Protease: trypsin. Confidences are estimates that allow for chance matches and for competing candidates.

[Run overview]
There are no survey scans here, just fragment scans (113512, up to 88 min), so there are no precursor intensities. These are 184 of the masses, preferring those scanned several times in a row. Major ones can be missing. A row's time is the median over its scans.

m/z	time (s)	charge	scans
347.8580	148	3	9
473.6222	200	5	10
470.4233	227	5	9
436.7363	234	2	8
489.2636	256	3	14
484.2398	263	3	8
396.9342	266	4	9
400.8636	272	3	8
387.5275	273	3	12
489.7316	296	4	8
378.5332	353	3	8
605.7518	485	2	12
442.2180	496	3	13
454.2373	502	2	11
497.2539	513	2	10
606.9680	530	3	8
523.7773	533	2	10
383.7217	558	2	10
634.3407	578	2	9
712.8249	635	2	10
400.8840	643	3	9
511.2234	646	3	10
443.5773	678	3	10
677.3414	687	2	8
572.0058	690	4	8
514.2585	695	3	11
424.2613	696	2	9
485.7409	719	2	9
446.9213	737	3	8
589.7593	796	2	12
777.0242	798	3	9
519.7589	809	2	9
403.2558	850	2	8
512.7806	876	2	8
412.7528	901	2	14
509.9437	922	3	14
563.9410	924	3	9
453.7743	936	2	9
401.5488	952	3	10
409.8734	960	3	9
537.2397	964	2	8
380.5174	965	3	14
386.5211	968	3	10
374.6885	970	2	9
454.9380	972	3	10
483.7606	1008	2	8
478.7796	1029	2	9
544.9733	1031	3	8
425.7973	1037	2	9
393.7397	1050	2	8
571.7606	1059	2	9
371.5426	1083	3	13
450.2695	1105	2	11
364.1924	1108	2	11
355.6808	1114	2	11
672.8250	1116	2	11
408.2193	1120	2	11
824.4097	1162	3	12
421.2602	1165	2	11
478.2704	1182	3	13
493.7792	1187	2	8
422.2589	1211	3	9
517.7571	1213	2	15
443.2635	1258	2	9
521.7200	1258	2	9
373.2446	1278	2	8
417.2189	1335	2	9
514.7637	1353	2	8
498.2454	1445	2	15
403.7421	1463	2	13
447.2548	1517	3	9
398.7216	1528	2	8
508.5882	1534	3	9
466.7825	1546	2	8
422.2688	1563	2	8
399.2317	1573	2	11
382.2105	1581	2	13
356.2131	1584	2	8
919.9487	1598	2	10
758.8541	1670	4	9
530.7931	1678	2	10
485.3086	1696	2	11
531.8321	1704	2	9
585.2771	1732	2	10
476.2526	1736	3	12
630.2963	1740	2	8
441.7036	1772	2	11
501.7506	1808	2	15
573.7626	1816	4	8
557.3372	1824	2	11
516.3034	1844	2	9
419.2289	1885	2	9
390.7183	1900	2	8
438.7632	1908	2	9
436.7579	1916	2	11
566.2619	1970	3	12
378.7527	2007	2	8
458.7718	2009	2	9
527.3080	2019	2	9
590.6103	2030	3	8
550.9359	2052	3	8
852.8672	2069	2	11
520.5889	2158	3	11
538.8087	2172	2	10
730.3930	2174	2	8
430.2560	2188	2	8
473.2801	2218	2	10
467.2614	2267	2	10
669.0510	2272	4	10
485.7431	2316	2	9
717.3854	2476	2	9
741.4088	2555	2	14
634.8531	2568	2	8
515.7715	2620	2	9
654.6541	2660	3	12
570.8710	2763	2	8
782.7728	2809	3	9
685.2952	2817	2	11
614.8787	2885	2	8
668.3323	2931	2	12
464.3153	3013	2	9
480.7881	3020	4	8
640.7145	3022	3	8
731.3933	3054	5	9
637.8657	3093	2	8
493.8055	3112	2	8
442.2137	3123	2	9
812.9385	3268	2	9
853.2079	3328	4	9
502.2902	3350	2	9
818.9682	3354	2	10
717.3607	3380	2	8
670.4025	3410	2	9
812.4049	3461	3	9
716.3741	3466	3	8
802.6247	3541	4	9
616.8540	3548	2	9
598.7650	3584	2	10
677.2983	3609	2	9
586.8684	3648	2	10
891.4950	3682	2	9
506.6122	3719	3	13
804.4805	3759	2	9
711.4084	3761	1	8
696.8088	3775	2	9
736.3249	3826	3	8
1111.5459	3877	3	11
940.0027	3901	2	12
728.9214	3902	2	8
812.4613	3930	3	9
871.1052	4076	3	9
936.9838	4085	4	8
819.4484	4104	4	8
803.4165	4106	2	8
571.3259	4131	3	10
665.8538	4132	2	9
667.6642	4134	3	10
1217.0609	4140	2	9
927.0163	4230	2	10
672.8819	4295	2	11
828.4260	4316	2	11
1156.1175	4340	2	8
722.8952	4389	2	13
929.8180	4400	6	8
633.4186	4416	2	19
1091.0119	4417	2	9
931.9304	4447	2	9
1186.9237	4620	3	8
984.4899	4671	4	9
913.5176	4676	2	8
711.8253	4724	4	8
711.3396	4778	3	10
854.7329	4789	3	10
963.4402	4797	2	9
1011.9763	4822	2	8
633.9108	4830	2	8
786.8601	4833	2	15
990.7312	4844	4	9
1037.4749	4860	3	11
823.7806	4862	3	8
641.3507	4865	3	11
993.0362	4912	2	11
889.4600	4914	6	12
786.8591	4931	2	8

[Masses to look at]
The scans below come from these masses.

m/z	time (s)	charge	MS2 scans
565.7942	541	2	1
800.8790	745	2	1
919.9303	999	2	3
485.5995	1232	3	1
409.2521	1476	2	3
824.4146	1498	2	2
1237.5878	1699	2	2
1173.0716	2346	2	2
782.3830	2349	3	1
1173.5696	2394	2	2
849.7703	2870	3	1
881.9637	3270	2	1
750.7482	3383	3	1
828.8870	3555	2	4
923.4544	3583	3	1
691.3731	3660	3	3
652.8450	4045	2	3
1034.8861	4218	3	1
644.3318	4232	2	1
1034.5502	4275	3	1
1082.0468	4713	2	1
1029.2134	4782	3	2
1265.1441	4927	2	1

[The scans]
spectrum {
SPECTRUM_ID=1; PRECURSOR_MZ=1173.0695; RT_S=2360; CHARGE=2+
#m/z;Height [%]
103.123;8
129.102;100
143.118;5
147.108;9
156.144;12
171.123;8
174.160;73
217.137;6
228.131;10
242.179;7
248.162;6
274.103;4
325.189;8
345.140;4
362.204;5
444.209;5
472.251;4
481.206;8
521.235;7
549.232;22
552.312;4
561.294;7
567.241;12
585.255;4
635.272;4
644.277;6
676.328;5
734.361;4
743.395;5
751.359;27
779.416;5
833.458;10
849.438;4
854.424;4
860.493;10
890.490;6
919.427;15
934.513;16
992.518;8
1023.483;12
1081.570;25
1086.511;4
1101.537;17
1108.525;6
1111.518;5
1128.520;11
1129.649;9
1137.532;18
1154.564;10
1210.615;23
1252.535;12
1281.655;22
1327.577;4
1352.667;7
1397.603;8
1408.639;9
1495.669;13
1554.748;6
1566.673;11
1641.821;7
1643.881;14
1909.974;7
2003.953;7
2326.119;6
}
Likeliest peptide: VQNPLNLASGVDNGNTPYETNK, 0.99
Annotation:
m/z 362.204: y3
m/z 751.359: y6
m/z 1023.483: y9
m/z 1137.532: y10
m/z 1252.535: y11
m/z 1408.639: y13
m/z 1495.669: y14
m/z 1566.673: y15
m/z 2003.953: y19
m/z 228.131: b2
m/z 552.312: b5
m/z 129.102: y1-H2O
m/z 833.458: b8-NH3

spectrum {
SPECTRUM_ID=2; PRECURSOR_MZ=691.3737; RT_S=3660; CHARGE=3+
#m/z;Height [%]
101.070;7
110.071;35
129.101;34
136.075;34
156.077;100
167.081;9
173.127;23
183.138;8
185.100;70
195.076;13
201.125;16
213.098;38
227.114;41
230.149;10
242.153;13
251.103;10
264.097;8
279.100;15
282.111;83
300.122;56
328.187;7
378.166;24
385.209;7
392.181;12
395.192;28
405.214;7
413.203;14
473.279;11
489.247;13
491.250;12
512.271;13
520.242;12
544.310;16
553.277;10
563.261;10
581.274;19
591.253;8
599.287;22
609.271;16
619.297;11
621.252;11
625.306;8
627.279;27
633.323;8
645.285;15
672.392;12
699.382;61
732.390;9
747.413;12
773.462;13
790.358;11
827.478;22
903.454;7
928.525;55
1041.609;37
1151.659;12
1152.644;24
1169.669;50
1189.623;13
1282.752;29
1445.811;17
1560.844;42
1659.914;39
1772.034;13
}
Likeliest peptide: DPSLVDYIQITKPIYVAH, 0.99
Annotation:
m/z 156.077: y1
m/z 227.114: y2
m/z 489.247: y4
m/z 699.382: y6
m/z 827.478: y7
m/z 928.525: y8
m/z 1041.609: y9
m/z 1169.669: y10
m/z 1282.752: y11
m/z 1445.811: y12
m/z 1560.844: y13
m/z 1659.914: y14
m/z 300.122: b3
m/z 413.203: b4
m/z 512.271: b5
m/z 790.358: b7
m/z 903.454: b8
m/z 1151.659: y10-H2O
m/z 1152.644: y10-NH3
m/z 195.076: b2-H2O
m/z 282.111: b3-H2O
m/z 395.192: b4-H2O
m/z 385.209: a4
m/z 173.127: internal SL-CO
m/z 201.125: internal SL
m/z 230.149: internal TK
m/z 328.187: internal LVD
m/z 378.166: internal VDY
m/z 392.181: internal DYI
m/z 405.214: internal YIQ
m/z 473.279: internal PIYV
m/z 491.250: internal LVDY
m/z 520.242: internal DYIQ
m/z 544.310: internal PIYVA
m/z 101.070: imm Q
m/z 110.071: imm H
m/z 136.075: imm Y

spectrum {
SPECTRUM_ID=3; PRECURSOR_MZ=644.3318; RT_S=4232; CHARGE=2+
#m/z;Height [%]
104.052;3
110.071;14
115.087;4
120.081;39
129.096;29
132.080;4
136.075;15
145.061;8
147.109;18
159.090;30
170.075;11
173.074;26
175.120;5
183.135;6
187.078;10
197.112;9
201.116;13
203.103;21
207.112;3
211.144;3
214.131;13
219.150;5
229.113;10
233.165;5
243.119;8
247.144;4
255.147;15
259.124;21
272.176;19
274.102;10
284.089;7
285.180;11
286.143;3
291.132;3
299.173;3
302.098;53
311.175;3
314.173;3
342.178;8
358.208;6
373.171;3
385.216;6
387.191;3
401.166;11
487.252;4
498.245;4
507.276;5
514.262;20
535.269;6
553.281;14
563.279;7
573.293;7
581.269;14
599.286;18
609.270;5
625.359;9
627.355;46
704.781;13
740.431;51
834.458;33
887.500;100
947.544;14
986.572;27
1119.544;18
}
Likeliest peptide: DGEVFLLEN[Ammonia-loss]LR, 0.75
Annotation:
m/z 175.120: y1
m/z 385.216: y3
m/z 514.262: y4
m/z 627.355: y5
m/z 314.173: y5^2+
m/z 740.431: y6
m/z 887.500: y7
m/z 986.572: y8
m/z 302.098: b3
m/z 401.166: b4
m/z 284.089: b3-H2O
m/z 145.061: a2
m/z 274.102: a3
m/z 373.171: a4
m/z 219.150: internal VF-CO
m/z 247.144: internal VF
m/z 120.081: imm F

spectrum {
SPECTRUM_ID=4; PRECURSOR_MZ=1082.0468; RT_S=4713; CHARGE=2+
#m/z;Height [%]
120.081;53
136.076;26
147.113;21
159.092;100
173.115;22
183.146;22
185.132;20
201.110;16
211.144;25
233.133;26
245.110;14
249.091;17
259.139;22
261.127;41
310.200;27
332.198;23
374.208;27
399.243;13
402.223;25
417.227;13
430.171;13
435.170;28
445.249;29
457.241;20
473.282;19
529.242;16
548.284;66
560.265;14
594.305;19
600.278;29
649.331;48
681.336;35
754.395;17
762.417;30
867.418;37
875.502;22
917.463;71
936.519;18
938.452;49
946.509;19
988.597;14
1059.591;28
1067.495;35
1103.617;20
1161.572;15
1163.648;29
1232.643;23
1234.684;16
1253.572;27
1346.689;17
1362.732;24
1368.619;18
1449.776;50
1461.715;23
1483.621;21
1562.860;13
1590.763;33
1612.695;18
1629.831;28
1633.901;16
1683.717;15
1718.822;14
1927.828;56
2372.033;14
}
Likeliest peptide: LAFLQEDNEDLLLTPFER, 0.99
Annotation:
m/z 548.284: y4
m/z 649.331: y5
m/z 762.417: y6
m/z 875.502: y7
m/z 988.597: y8
m/z 1103.617: y9
m/z 1232.643: y10
m/z 1346.689: y11
m/z 1461.715: y12
m/z 1590.763: y13
m/z 1718.822: y14
m/z 185.132: b2
m/z 332.198: b3
m/z 120.081: imm F

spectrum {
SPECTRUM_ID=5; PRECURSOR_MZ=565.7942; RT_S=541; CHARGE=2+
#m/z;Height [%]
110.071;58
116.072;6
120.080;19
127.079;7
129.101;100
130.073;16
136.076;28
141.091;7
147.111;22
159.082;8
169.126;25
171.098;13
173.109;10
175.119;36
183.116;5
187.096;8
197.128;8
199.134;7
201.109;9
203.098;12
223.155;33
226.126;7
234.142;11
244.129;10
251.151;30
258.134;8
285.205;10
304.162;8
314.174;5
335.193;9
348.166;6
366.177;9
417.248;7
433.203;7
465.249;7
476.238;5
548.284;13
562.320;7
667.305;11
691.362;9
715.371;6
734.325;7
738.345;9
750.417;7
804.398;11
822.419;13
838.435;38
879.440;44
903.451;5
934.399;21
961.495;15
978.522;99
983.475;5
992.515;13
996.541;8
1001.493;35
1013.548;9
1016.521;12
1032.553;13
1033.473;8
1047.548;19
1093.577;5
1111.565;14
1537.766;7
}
Likeliest peptide: KYFENLTSK as its M+1 isotope, 0.90
Annotation:
m/z 147.111: y1
m/z 234.142: y2
m/z 335.193: y3
m/z 562.320: y5
m/z 691.362: y6
m/z 838.435: y7
m/z 1001.493: y8
m/z 983.475: b8
m/z 129.101: y1-H2O
m/z 879.440: b7-NH3
m/z 120.080: imm F
m/z 136.076: imm Y

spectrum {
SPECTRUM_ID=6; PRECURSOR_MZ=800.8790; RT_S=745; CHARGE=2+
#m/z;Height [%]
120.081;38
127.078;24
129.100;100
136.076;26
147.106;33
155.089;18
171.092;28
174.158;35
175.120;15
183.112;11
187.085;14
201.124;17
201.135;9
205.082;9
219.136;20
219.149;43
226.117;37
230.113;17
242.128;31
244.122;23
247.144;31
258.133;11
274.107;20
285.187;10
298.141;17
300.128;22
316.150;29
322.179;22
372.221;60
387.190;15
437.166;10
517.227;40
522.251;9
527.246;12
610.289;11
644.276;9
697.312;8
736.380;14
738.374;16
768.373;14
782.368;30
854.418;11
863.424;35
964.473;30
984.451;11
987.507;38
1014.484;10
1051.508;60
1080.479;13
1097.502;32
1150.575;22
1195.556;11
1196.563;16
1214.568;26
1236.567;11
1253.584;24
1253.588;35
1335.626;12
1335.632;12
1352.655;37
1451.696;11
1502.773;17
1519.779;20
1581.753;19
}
Likeliest peptide: LSDAYSTGSSLM[Oxidation]PQK, 0.99
Annotation:
m/z 372.221: y3
m/z 863.424: y8
m/z 964.473: y9
m/z 1051.508: y10
m/z 1214.568: y11
m/z 201.124: b2
m/z 316.150: b3
m/z 387.190: b4
m/z 987.507: y10-CH4SO
m/z 1150.575: y11-CH4SO
m/z 1196.563: y11-H2O
m/z 183.112: b2-H2O
m/z 298.141: b3-H2O
m/z 437.166: internal SDAY
m/z 136.076: imm Y

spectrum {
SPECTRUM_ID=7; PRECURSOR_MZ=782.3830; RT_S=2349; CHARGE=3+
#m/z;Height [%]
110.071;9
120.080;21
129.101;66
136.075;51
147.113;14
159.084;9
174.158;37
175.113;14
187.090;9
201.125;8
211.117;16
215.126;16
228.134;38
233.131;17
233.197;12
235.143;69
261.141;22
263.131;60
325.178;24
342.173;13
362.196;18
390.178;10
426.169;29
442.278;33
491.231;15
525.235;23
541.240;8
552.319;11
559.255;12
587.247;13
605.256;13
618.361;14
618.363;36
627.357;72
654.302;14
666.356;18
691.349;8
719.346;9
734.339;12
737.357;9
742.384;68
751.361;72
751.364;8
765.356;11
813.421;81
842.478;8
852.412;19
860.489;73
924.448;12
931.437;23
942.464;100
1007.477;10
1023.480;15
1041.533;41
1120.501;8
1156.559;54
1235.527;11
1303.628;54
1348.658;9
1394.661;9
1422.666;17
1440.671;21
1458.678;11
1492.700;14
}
Same neutral mass as scan 1, in a different charge state and at about the same time. Recurring here: that scan's b2, b5, y6 and y9.
Likeliest peptide: VQNPLNLASGVDNGNTPYETNK, 0.90
Annotation:
m/z 147.113: y1
m/z 654.302: y5
m/z 751.361: y6
m/z 852.412: y7
m/z 1023.480: y9
m/z 228.134: b2
m/z 342.173: b3
m/z 552.319: b5
m/z 666.356: b6
m/z 129.101: y1-H2O
m/z 734.339: y6-NH3
m/z 1120.501: y10-NH3
m/z 1235.527: y11-NH3
m/z 136.075: imm Y
Likely interfering peptide: VYFDVEADGQPLGR, 2+, precursor 783.38. Ions: y4 442.278, b4 525.235, y6 627.357, y7 742.384, y8 813.421, y9 942.464, y10 1041.533, y11 1156.559, y12 1303.628

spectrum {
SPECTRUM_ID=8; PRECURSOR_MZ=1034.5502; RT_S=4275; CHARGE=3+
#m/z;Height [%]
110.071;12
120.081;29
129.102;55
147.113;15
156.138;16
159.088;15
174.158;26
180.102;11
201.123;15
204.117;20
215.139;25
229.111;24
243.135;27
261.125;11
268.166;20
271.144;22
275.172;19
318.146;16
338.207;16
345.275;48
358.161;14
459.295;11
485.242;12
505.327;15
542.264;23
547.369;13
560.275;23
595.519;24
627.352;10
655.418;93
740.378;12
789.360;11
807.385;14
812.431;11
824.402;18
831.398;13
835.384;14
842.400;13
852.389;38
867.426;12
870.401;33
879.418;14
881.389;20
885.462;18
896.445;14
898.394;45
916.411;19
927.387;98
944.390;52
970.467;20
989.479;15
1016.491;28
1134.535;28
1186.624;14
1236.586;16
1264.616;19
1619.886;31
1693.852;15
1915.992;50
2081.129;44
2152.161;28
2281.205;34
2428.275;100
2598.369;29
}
Likeliest peptide: ELLM[Oxidation]GIFEAGFEKPSPIQEEAIPVAIAGK as its M+1 isotope, 0.90
Annotation:
m/z 147.113: y1
m/z 275.172: y3
m/z 459.295: y5
m/z 655.418: y7
m/z 1619.886: y16
m/z 2081.129: y20
m/z 2152.161: y21
m/z 2281.205: y22
m/z 2428.275: y23
m/z 2598.369: y25
m/z 243.135: b2
m/z 560.275: b5
m/z 129.102: y1-H2O
m/z 338.207: b3-H2O
m/z 485.242: b4-H2O
m/z 542.264: b5-H2O
m/z 824.402: b15-H2O^2+
m/z 215.139: a2
m/z 268.166: internal PVA
m/z 318.146: internal LM[Oxidation]G
m/z 120.081: imm F

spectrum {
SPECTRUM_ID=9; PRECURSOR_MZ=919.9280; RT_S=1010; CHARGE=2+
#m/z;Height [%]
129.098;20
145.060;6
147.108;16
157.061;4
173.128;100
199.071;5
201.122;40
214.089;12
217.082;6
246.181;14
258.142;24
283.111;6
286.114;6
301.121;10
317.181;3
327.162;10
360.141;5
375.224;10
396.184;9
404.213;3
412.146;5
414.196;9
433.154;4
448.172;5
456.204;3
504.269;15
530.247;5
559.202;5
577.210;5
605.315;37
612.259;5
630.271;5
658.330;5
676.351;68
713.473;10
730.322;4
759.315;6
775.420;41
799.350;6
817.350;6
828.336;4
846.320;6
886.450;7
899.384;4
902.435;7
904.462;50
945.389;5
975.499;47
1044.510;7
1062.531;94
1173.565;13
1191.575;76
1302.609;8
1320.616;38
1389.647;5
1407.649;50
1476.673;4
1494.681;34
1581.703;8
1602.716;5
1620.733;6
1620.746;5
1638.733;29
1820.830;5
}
Likeliest peptide: SIGSSSEESAEVATEEVK, 0.99
Annotation:
m/z 246.181: y2
m/z 375.224: y3
m/z 504.269: y4
m/z 605.315: y5
m/z 676.351: y6
m/z 775.420: y7
m/z 904.462: y8
m/z 975.499: y9
m/z 1062.531: y10
m/z 1191.575: y11
m/z 1320.616: y12
m/z 1407.649: y13
m/z 1494.681: y14
m/z 1581.703: y15
m/z 1638.733: y16
m/z 201.122: b2
m/z 258.142: b3
m/z 886.450: y8-H2O
m/z 1173.565: y11-H2O
m/z 1302.609: y12-H2O
m/z 1389.647: y13-H2O
m/z 1476.673: y14-H2O
m/z 1620.733: y16-H2O
m/z 414.196: b5-H2O
m/z 630.271: b7-H2O
m/z 759.315: b8-H2O
m/z 173.128: a2
m/z 145.060: internal GS
m/z 199.071: internal SE-H2O
m/z 217.082: internal SE
m/z 360.141: internal TEE
m/z 433.154: internal SSEE

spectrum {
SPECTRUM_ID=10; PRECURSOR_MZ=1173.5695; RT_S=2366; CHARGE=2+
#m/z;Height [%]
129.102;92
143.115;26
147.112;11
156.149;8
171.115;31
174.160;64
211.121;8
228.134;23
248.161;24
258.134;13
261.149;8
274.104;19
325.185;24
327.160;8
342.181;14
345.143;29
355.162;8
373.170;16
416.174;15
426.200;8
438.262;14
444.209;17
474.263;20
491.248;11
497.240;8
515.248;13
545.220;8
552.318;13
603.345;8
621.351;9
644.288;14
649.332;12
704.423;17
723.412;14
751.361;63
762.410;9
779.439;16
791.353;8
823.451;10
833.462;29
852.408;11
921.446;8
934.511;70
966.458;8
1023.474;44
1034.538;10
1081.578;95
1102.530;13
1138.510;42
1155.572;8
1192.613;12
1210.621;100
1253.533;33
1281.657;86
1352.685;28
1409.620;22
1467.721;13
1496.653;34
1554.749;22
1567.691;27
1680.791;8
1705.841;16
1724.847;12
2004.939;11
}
Relative to scan 7, this peptide measures about 1.00 Da heavier. Recurring here: that scan's b2, b3, b5, y1, y6, y7 and y9.
Likeliest peptide: VQNPLNLASGVDN[Deamidated]GNTPYETNK, 0.98
Annotation:
m/z 147.112: y1
m/z 491.248: y4
m/z 751.361: y6
m/z 852.408: y7
m/z 966.458: y8
m/z 1023.474: y9
m/z 1138.510: y10
m/z 1253.533: y11
m/z 1409.620: y13
m/z 1496.653: y14
m/z 1567.691: y15
m/z 1680.791: y16
m/z 2004.939: y19
m/z 228.134: b2
m/z 342.181: b3
m/z 552.318: b5
m/z 779.439: b7
m/z 129.102: y1-H2O
m/z 649.332: b6-NH3
m/z 762.410: b7-NH3
m/z 833.462: b8-NH3
m/z 325.185: internal NPL
m/z 345.143: internal ETN

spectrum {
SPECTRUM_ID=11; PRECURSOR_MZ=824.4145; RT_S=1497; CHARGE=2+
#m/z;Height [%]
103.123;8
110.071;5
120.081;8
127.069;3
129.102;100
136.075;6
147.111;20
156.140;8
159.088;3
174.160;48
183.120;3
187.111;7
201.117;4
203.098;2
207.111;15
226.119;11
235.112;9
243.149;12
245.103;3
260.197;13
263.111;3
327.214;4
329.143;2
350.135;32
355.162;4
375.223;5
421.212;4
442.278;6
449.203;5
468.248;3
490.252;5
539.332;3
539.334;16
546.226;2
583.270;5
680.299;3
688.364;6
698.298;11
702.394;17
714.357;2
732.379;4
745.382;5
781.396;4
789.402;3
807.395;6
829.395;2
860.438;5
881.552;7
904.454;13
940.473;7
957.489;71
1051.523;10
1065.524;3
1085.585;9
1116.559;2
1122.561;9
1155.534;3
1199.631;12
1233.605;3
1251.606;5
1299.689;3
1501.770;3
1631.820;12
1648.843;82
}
Likeliest peptide: SFDVNKPGAEIDDLK, 0.99
Annotation:
m/z 147.111: y1
m/z 260.197: y2
m/z 375.223: y3
m/z 490.252: y4
m/z 732.379: y6
m/z 860.438: y8
m/z 957.489: y9
m/z 1085.585: y10
m/z 1199.631: y11
m/z 350.135: b3
m/z 449.203: b4
m/z 129.102: y1-H2O
m/z 546.226: b5-NH3
m/z 207.111: a2
m/z 226.119: internal PGA
m/z 355.162: internal PGAE
m/z 468.248: internal PGAEI
m/z 583.270: internal PGAEID
m/z 120.081: imm F

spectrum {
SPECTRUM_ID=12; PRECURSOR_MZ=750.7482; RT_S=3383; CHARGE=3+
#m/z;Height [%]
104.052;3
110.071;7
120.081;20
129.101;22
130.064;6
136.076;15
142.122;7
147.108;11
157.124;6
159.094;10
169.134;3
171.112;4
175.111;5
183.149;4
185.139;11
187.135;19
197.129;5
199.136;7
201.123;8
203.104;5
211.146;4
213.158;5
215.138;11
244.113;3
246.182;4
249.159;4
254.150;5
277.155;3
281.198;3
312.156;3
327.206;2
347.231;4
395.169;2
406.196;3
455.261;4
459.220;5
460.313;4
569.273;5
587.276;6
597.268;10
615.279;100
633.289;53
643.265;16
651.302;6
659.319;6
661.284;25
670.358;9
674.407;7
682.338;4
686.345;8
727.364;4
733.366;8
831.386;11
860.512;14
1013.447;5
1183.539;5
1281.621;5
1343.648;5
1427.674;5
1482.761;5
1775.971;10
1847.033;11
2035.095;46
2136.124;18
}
Likeliest peptide: LTGMAFRVPTTDVSVVDLTVK as its M+1 isotope, 0.90
Annotation:
m/z 246.182: y2
m/z 347.231: y3
m/z 460.313: y4
m/z 674.407: y6
m/z 860.512: y8
m/z 1775.971: y16
m/z 1847.033: y17
m/z 2035.095: y19
m/z 2136.124: y20
m/z 215.138: b2
m/z 129.101: y1-H2O
m/z 197.129: b2-H2O
m/z 254.150: b3-H2O
m/z 686.345: b13-H2O^2+
m/z 104.052: imm M
m/z 120.081: imm F

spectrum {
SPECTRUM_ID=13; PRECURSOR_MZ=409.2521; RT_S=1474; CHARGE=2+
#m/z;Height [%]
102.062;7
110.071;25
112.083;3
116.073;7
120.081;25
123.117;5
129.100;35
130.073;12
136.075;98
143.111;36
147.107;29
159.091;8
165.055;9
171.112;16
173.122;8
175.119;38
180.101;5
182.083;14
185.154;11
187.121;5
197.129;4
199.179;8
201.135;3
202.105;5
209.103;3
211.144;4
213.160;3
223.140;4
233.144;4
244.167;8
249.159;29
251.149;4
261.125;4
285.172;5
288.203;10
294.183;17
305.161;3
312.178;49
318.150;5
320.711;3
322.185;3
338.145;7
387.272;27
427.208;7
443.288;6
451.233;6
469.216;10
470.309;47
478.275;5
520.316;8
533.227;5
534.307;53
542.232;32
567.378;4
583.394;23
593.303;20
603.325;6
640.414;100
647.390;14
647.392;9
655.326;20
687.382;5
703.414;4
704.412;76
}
Likeliest peptide: LGIM[Oxidation]VIR, 0.99
Annotation:
m/z 175.119: y1
m/z 288.203: y2
m/z 387.272: y3
m/z 534.307: y4
m/z 647.390: y5
m/z 704.412: y6
m/z 171.112: b2
m/z 470.309: y4-CH4SO
m/z 583.394: y5-CH4SO
m/z 640.414: y6-CH4SO
m/z 687.382: y6-NH3
m/z 318.150: internal GIM[Oxidation]

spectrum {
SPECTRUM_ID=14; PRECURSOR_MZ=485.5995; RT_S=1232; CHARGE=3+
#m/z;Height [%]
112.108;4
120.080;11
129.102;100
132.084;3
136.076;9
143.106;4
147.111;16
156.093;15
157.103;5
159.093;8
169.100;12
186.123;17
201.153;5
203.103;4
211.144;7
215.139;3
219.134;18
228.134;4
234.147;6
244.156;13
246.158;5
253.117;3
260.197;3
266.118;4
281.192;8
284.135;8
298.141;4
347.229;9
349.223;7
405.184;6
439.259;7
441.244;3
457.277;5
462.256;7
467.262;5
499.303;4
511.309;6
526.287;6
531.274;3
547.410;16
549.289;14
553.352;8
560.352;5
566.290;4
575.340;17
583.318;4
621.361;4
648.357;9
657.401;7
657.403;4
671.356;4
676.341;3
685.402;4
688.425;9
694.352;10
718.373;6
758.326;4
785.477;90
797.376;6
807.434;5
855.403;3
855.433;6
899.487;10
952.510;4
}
Likeliest peptide: VLHDTQLVSDLSK, 0.90
Annotation:
m/z 147.111: y1
m/z 234.147: y2
m/z 347.229: y3
m/z 462.256: y4
m/z 549.289: y5
m/z 648.357: y6
m/z 566.290: b5
m/z 694.352: b6
m/z 807.434: b7
m/z 129.102: y1-H2O
m/z 531.274: y5-H2O
m/z 676.341: b6-H2O

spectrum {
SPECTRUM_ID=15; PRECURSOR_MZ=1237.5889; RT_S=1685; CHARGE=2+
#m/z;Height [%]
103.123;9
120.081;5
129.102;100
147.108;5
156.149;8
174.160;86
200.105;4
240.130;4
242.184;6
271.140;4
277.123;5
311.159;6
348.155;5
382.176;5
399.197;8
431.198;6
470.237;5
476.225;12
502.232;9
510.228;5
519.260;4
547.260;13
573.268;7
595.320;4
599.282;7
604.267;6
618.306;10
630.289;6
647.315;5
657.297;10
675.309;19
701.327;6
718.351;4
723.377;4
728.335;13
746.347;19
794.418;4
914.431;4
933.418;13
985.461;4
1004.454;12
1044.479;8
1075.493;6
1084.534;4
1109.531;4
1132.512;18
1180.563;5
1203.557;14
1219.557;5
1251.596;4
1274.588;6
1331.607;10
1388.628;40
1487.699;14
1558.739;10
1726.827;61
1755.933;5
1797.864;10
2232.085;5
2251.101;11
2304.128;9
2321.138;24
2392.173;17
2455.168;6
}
Likeliest peptide: FEAGAAGAAPAAVGGAAGAAGEEAAAEEK as its M+2 isotope, 0.99
Annotation:
m/z 618.306: y6
m/z 933.418: y9
m/z 1004.454: y10
m/z 1075.493: y11
m/z 1132.512: y12
m/z 1203.557: y13
m/z 1274.588: y14
m/z 1331.607: y15
m/z 1388.628: y16
m/z 1487.699: y17
m/z 1558.739: y18
m/z 1726.827: y20
m/z 1797.864: y21
m/z 348.155: b3
m/z 604.267: b7
m/z 675.309: b8
m/z 746.347: b9
m/z 914.431: b11
m/z 1084.534: b13
m/z 129.102: y1-H2O
m/z 657.297: b8-H2O
m/z 728.335: b9-H2O
m/z 647.315: a8
m/z 718.351: a9
m/z 200.105: internal AGA
m/z 271.140: internal AGAA
m/z 120.081: imm F

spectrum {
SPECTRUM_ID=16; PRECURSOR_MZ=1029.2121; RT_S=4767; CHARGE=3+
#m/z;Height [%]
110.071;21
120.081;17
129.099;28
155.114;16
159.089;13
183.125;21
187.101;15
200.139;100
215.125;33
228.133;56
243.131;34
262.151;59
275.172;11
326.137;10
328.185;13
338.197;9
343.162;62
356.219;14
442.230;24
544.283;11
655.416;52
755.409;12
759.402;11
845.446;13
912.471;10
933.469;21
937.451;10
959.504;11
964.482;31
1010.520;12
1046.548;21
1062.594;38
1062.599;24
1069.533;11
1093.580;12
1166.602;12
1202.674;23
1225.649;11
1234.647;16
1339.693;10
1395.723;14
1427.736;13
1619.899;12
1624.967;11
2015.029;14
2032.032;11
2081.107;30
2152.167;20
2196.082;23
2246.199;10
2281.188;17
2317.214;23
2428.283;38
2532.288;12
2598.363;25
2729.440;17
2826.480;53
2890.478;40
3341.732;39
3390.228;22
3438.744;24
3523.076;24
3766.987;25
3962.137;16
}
Likeliest peptide: ELLMGIFEAGFEKPSPIQEEAIPVAIAGK as its M+1 isotope, 0.90
Annotation:
m/z 275.172: y3
m/z 655.416: y7
m/z 1619.899: y16
m/z 2081.107: y20
m/z 2152.167: y21
m/z 2281.188: y22
m/z 2428.283: y23
m/z 2598.363: y25
m/z 2729.440: y26
m/z 243.131: b2
m/z 356.219: b3
m/z 544.283: b5
m/z 933.469: b8
m/z 442.230: internal EKPS
m/z 120.081: imm F

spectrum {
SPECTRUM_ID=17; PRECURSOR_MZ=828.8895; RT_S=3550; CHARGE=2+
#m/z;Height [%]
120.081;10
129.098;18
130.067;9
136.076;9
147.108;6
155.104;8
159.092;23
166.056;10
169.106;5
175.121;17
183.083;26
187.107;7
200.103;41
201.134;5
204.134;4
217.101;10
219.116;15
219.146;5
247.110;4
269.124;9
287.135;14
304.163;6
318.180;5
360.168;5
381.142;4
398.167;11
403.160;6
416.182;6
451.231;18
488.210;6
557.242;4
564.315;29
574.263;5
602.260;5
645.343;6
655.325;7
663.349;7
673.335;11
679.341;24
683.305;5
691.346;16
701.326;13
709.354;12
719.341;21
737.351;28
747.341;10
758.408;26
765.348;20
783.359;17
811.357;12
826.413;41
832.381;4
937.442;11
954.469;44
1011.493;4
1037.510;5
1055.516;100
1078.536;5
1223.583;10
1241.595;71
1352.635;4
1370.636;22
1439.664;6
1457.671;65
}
Likeliest peptide: AQSEWTQFDIFER, 0.99
Annotation:
m/z 175.121: y1
m/z 304.163: y2
m/z 451.231: y3
m/z 564.315: y4
m/z 679.341: y5
m/z 826.413: y6
m/z 954.469: y7
m/z 1055.516: y8
m/z 1241.595: y9
m/z 1370.636: y10
m/z 1457.671: y11
m/z 200.103: b2
m/z 287.135: b3
m/z 416.182: b4
m/z 602.260: b5
m/z 937.442: y7-NH3
m/z 1037.510: y8-H2O
m/z 1223.583: y9-H2O
m/z 1352.635: y10-H2O
m/z 1439.664: y11-H2O
m/z 269.124: b3-H2O
m/z 398.167: b4-H2O
m/z 574.263: a5
m/z 403.160: internal SEW
m/z 120.081: imm F
m/z 159.092: imm W

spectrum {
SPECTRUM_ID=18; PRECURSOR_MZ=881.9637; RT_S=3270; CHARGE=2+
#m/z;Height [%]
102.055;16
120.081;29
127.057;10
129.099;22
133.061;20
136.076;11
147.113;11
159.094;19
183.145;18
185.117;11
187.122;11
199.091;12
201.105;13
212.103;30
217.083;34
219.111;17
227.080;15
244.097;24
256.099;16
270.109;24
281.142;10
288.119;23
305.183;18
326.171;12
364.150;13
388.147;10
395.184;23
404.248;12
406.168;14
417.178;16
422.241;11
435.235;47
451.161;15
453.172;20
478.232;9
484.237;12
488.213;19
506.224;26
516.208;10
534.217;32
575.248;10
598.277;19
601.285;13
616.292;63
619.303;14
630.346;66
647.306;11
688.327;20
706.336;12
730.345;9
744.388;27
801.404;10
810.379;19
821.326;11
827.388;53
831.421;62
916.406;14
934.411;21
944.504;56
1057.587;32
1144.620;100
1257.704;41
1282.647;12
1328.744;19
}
Likeliest peptide: ASEFAISLLSNPEVASK, 0.99
Annotation:
m/z 147.113: y1
m/z 305.183: y3
m/z 404.248: y4
m/z 630.346: y6
m/z 744.388: y7
m/z 831.421: y8
m/z 944.504: y9
m/z 1057.587: y10
m/z 1144.620: y11
m/z 1257.704: y12
m/z 1328.744: y13
m/z 288.119: b3
m/z 506.224: b5
m/z 619.303: b6
m/z 706.336: b7
m/z 270.109: b3-H2O
m/z 417.178: b4-H2O
m/z 488.213: b5-H2O
m/z 688.327: b7-H2O
m/z 478.232: a5
m/z 212.103: internal NP
m/z 217.083: internal SE
m/z 219.111: internal FA
m/z 326.171: internal PEV
m/z 364.150: internal SEF
m/z 484.237: internal PEVAS
m/z 102.055: imm E
m/z 120.081: imm F

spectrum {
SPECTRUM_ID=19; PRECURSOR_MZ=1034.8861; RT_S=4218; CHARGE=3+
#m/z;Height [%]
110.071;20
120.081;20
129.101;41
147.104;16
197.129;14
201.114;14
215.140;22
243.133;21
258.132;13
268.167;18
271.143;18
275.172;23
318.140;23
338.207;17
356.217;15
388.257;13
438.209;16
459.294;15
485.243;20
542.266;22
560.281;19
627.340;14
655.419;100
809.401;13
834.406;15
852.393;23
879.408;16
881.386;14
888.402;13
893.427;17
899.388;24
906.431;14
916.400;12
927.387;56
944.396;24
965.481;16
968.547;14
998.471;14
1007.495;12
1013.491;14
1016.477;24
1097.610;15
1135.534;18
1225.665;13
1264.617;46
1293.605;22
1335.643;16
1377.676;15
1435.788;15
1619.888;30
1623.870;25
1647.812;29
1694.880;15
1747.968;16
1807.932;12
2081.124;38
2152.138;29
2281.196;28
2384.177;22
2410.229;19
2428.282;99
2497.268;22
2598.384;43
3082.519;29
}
Likeliest peptide: ELLM[Oxidation]GIFEAGFEKPSPIQEEAIPVAIAGK as its M+2 isotope, 0.99
Annotation:
m/z 275.172: y3
m/z 388.257: y4
m/z 459.294: y5
m/z 655.419: y7
m/z 1097.610: y11
m/z 1225.665: y12
m/z 1435.788: y14
m/z 1619.888: y16
m/z 1747.968: y17
m/z 2081.124: y20
m/z 2152.138: y21
m/z 2281.196: y22
m/z 2428.282: y23
m/z 2598.384: y25
m/z 243.133: b2
m/z 356.217: b3
m/z 560.281: b5
m/z 129.101: y1-H2O
m/z 2410.229: y23-H2O
m/z 338.207: b3-H2O
m/z 485.243: b4-H2O
m/z 542.266: b5-H2O
m/z 1335.643: b12-H2O
m/z 1647.812: b15-H2O
m/z 215.140: a2
m/z 197.129: internal PV
m/z 268.167: internal PVA
m/z 120.081: imm F

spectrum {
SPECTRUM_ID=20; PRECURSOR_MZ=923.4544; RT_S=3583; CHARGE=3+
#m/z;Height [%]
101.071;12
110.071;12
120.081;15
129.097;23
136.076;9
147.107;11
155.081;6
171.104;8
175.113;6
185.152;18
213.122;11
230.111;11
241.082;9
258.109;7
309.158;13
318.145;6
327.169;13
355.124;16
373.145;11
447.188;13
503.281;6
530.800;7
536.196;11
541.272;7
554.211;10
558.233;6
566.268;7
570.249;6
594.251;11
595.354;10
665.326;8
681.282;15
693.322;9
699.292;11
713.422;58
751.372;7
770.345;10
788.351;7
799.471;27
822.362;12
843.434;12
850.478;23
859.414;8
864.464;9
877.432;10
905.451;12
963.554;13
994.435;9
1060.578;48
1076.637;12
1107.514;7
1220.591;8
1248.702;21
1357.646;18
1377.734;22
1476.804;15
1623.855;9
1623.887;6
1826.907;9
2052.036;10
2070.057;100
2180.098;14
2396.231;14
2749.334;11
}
Likeliest peptide: QEDPTQPGYEFVEGDLLHPIENIK, 0.99
Annotation:
m/z 503.281: y4
m/z 713.422: y6
m/z 850.478: y7
m/z 963.554: y8
m/z 1076.637: y9
m/z 1248.702: y11
m/z 1377.734: y12
m/z 1476.804: y13
m/z 1623.887: y14
m/z 2070.057: y18
m/z 2396.231: y21
m/z 258.109: b2
m/z 699.292: b6
m/z 2052.036: y18-H2O
m/z 2180.098: y19-H2O
m/z 241.082: b2-NH3
m/z 355.124: b3-H2O
m/z 554.211: b5-NH3
m/z 681.282: b6-H2O
m/z 101.071: a1
m/z 230.111: a2
m/z 155.081: internal PG
m/z 318.145: internal PGY
m/z 447.188: internal PGYE
m/z 693.322: internal PGYEFV
m/z 110.071: imm H
m/z 120.081: imm F
m/z 136.076: imm Y

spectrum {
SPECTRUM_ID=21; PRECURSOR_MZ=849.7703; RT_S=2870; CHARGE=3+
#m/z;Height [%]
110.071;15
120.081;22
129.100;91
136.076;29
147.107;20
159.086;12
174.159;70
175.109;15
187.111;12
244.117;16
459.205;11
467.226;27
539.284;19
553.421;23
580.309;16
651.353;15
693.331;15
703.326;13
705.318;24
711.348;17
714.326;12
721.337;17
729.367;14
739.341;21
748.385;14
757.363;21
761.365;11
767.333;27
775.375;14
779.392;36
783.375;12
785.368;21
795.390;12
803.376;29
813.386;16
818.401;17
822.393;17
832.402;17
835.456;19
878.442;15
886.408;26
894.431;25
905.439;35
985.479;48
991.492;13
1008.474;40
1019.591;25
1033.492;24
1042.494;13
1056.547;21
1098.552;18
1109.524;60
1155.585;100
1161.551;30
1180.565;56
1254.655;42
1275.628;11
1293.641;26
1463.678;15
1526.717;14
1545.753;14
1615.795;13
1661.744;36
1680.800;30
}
Likeliest peptide: YINGHSDVVLGVLATNDQAIYER, 0.99
Annotation:
m/z 467.226: y3
m/z 580.309: y4
m/z 651.353: y5
m/z 779.392: y6
m/z 894.431: y7
m/z 1008.474: y8
m/z 1109.524: y9
m/z 1180.565: y10
m/z 1293.641: y11
m/z 886.408: b8
m/z 985.479: b9
m/z 1098.552: b10
m/z 1155.585: b11
m/z 1254.655: b12
m/z 1275.628: y11-H2O
m/z 110.071: imm H
m/z 136.076: imm Y

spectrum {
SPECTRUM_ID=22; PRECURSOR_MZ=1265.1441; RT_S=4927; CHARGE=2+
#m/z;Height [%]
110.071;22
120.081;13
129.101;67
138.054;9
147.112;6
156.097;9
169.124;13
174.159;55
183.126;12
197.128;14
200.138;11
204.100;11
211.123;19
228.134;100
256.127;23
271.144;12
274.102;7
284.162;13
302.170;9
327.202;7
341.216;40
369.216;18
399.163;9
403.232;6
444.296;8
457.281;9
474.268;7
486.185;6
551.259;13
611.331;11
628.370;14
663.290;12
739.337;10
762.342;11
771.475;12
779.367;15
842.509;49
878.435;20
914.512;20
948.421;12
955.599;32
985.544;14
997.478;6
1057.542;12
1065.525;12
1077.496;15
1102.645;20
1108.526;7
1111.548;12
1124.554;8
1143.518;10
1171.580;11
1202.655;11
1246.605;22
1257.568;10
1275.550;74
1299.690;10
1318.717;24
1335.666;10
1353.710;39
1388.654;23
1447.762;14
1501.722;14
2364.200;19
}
Likeliest peptide: STLINVLTGELLPTEGEVYTHEN, 0.90
Annotation:
m/z 399.163: y3
m/z 762.342: y6
m/z 948.421: y8
m/z 1275.550: y11
m/z 1388.654: y12
m/z 1501.722: y13
m/z 302.170: b3
m/z 628.370: b6
m/z 842.509: b8
m/z 284.162: b3-H2O
m/z 611.331: b6-NH3
m/z 327.202: internal INV
m/z 110.071: imm H

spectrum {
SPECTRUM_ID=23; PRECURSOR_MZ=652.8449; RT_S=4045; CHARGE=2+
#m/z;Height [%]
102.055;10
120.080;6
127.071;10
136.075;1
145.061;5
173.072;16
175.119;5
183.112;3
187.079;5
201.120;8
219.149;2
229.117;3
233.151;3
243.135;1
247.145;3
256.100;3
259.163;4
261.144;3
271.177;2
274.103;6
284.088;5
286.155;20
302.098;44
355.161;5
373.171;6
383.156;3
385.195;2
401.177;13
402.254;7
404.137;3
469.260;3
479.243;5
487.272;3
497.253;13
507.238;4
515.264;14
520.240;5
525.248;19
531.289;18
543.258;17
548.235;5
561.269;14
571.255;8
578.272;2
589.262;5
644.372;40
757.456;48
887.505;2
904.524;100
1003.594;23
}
Likeliest peptide: DGEVFLLENLR, 0.99
Annotation:
m/z 175.119: y1
m/z 531.289: y4
m/z 644.372: y5
m/z 757.456: y6
m/z 904.524: y7
m/z 1003.594: y8
m/z 302.098: b3
m/z 548.235: b5
m/z 271.177: y2-NH3
m/z 887.505: y7-NH3
m/z 284.088: b3-H2O
m/z 383.156: b4-H2O
m/z 145.061: a2
m/z 274.103: a3
m/z 520.240: a5
m/z 219.149: internal VF-CO
m/z 229.117: internal EV
m/z 243.135: internal LE
m/z 247.145: internal VF
m/z 102.055: imm E
m/z 120.080: imm F

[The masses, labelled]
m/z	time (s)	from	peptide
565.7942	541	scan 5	KYFENLTSK as its M+1 isotope
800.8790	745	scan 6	LSDAYSTGSSLM[Oxidation]PQK
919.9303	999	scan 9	SIGSSSEESAEVATEEVK
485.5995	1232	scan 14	VLHDTQLVSDLSK
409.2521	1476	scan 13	LGIM[Oxidation]VIR
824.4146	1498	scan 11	SFDVNKPGAEIDDLK
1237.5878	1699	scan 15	FEAGAAGAAPAAVGGAAGAAGEEAAAEEK as its M+2 isotope
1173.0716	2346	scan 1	VQNPLNLASGVDNGNTPYETNK
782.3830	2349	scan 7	VQNPLNLASGVDNGNTPYETNK
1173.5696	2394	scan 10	VQNPLNLASGVDN[Deamidated]GNTPYETNK
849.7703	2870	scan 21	YINGHSDVVLGVLATNDQAIYER
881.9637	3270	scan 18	ASEFAISLLSNPEVASK
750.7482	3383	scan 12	LTGMAFRVPTTDVSVVDLTVK as its M+1 isotope
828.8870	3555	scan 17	AQSEWTQFDIFER
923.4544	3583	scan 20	QEDPTQPGYEFVEGDLLHPIENIK
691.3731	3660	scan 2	DPSLVDYIQITKPIYVAH
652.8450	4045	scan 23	DGEVFLLENLR
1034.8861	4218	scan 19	ELLM[Oxidation]GIFEAGFEKPSPIQEEAIPVAIAGK as its M+2 isotope
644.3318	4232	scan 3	DGEVFLLEN[Ammonia-loss]LR (uncertain)
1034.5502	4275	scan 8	ELLM[Oxidation]GIFEAGFEKPSPIQEEAIPVAIAGK as its M+1 isotope
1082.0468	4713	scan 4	LAFLQEDNEDLLLTPFER
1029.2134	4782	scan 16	ELLMGIFEAGFEKPSPIQEEAIPVAIAGK as its M+1 isotope
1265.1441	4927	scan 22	STLINVLTGELLPTEGEVYTHEN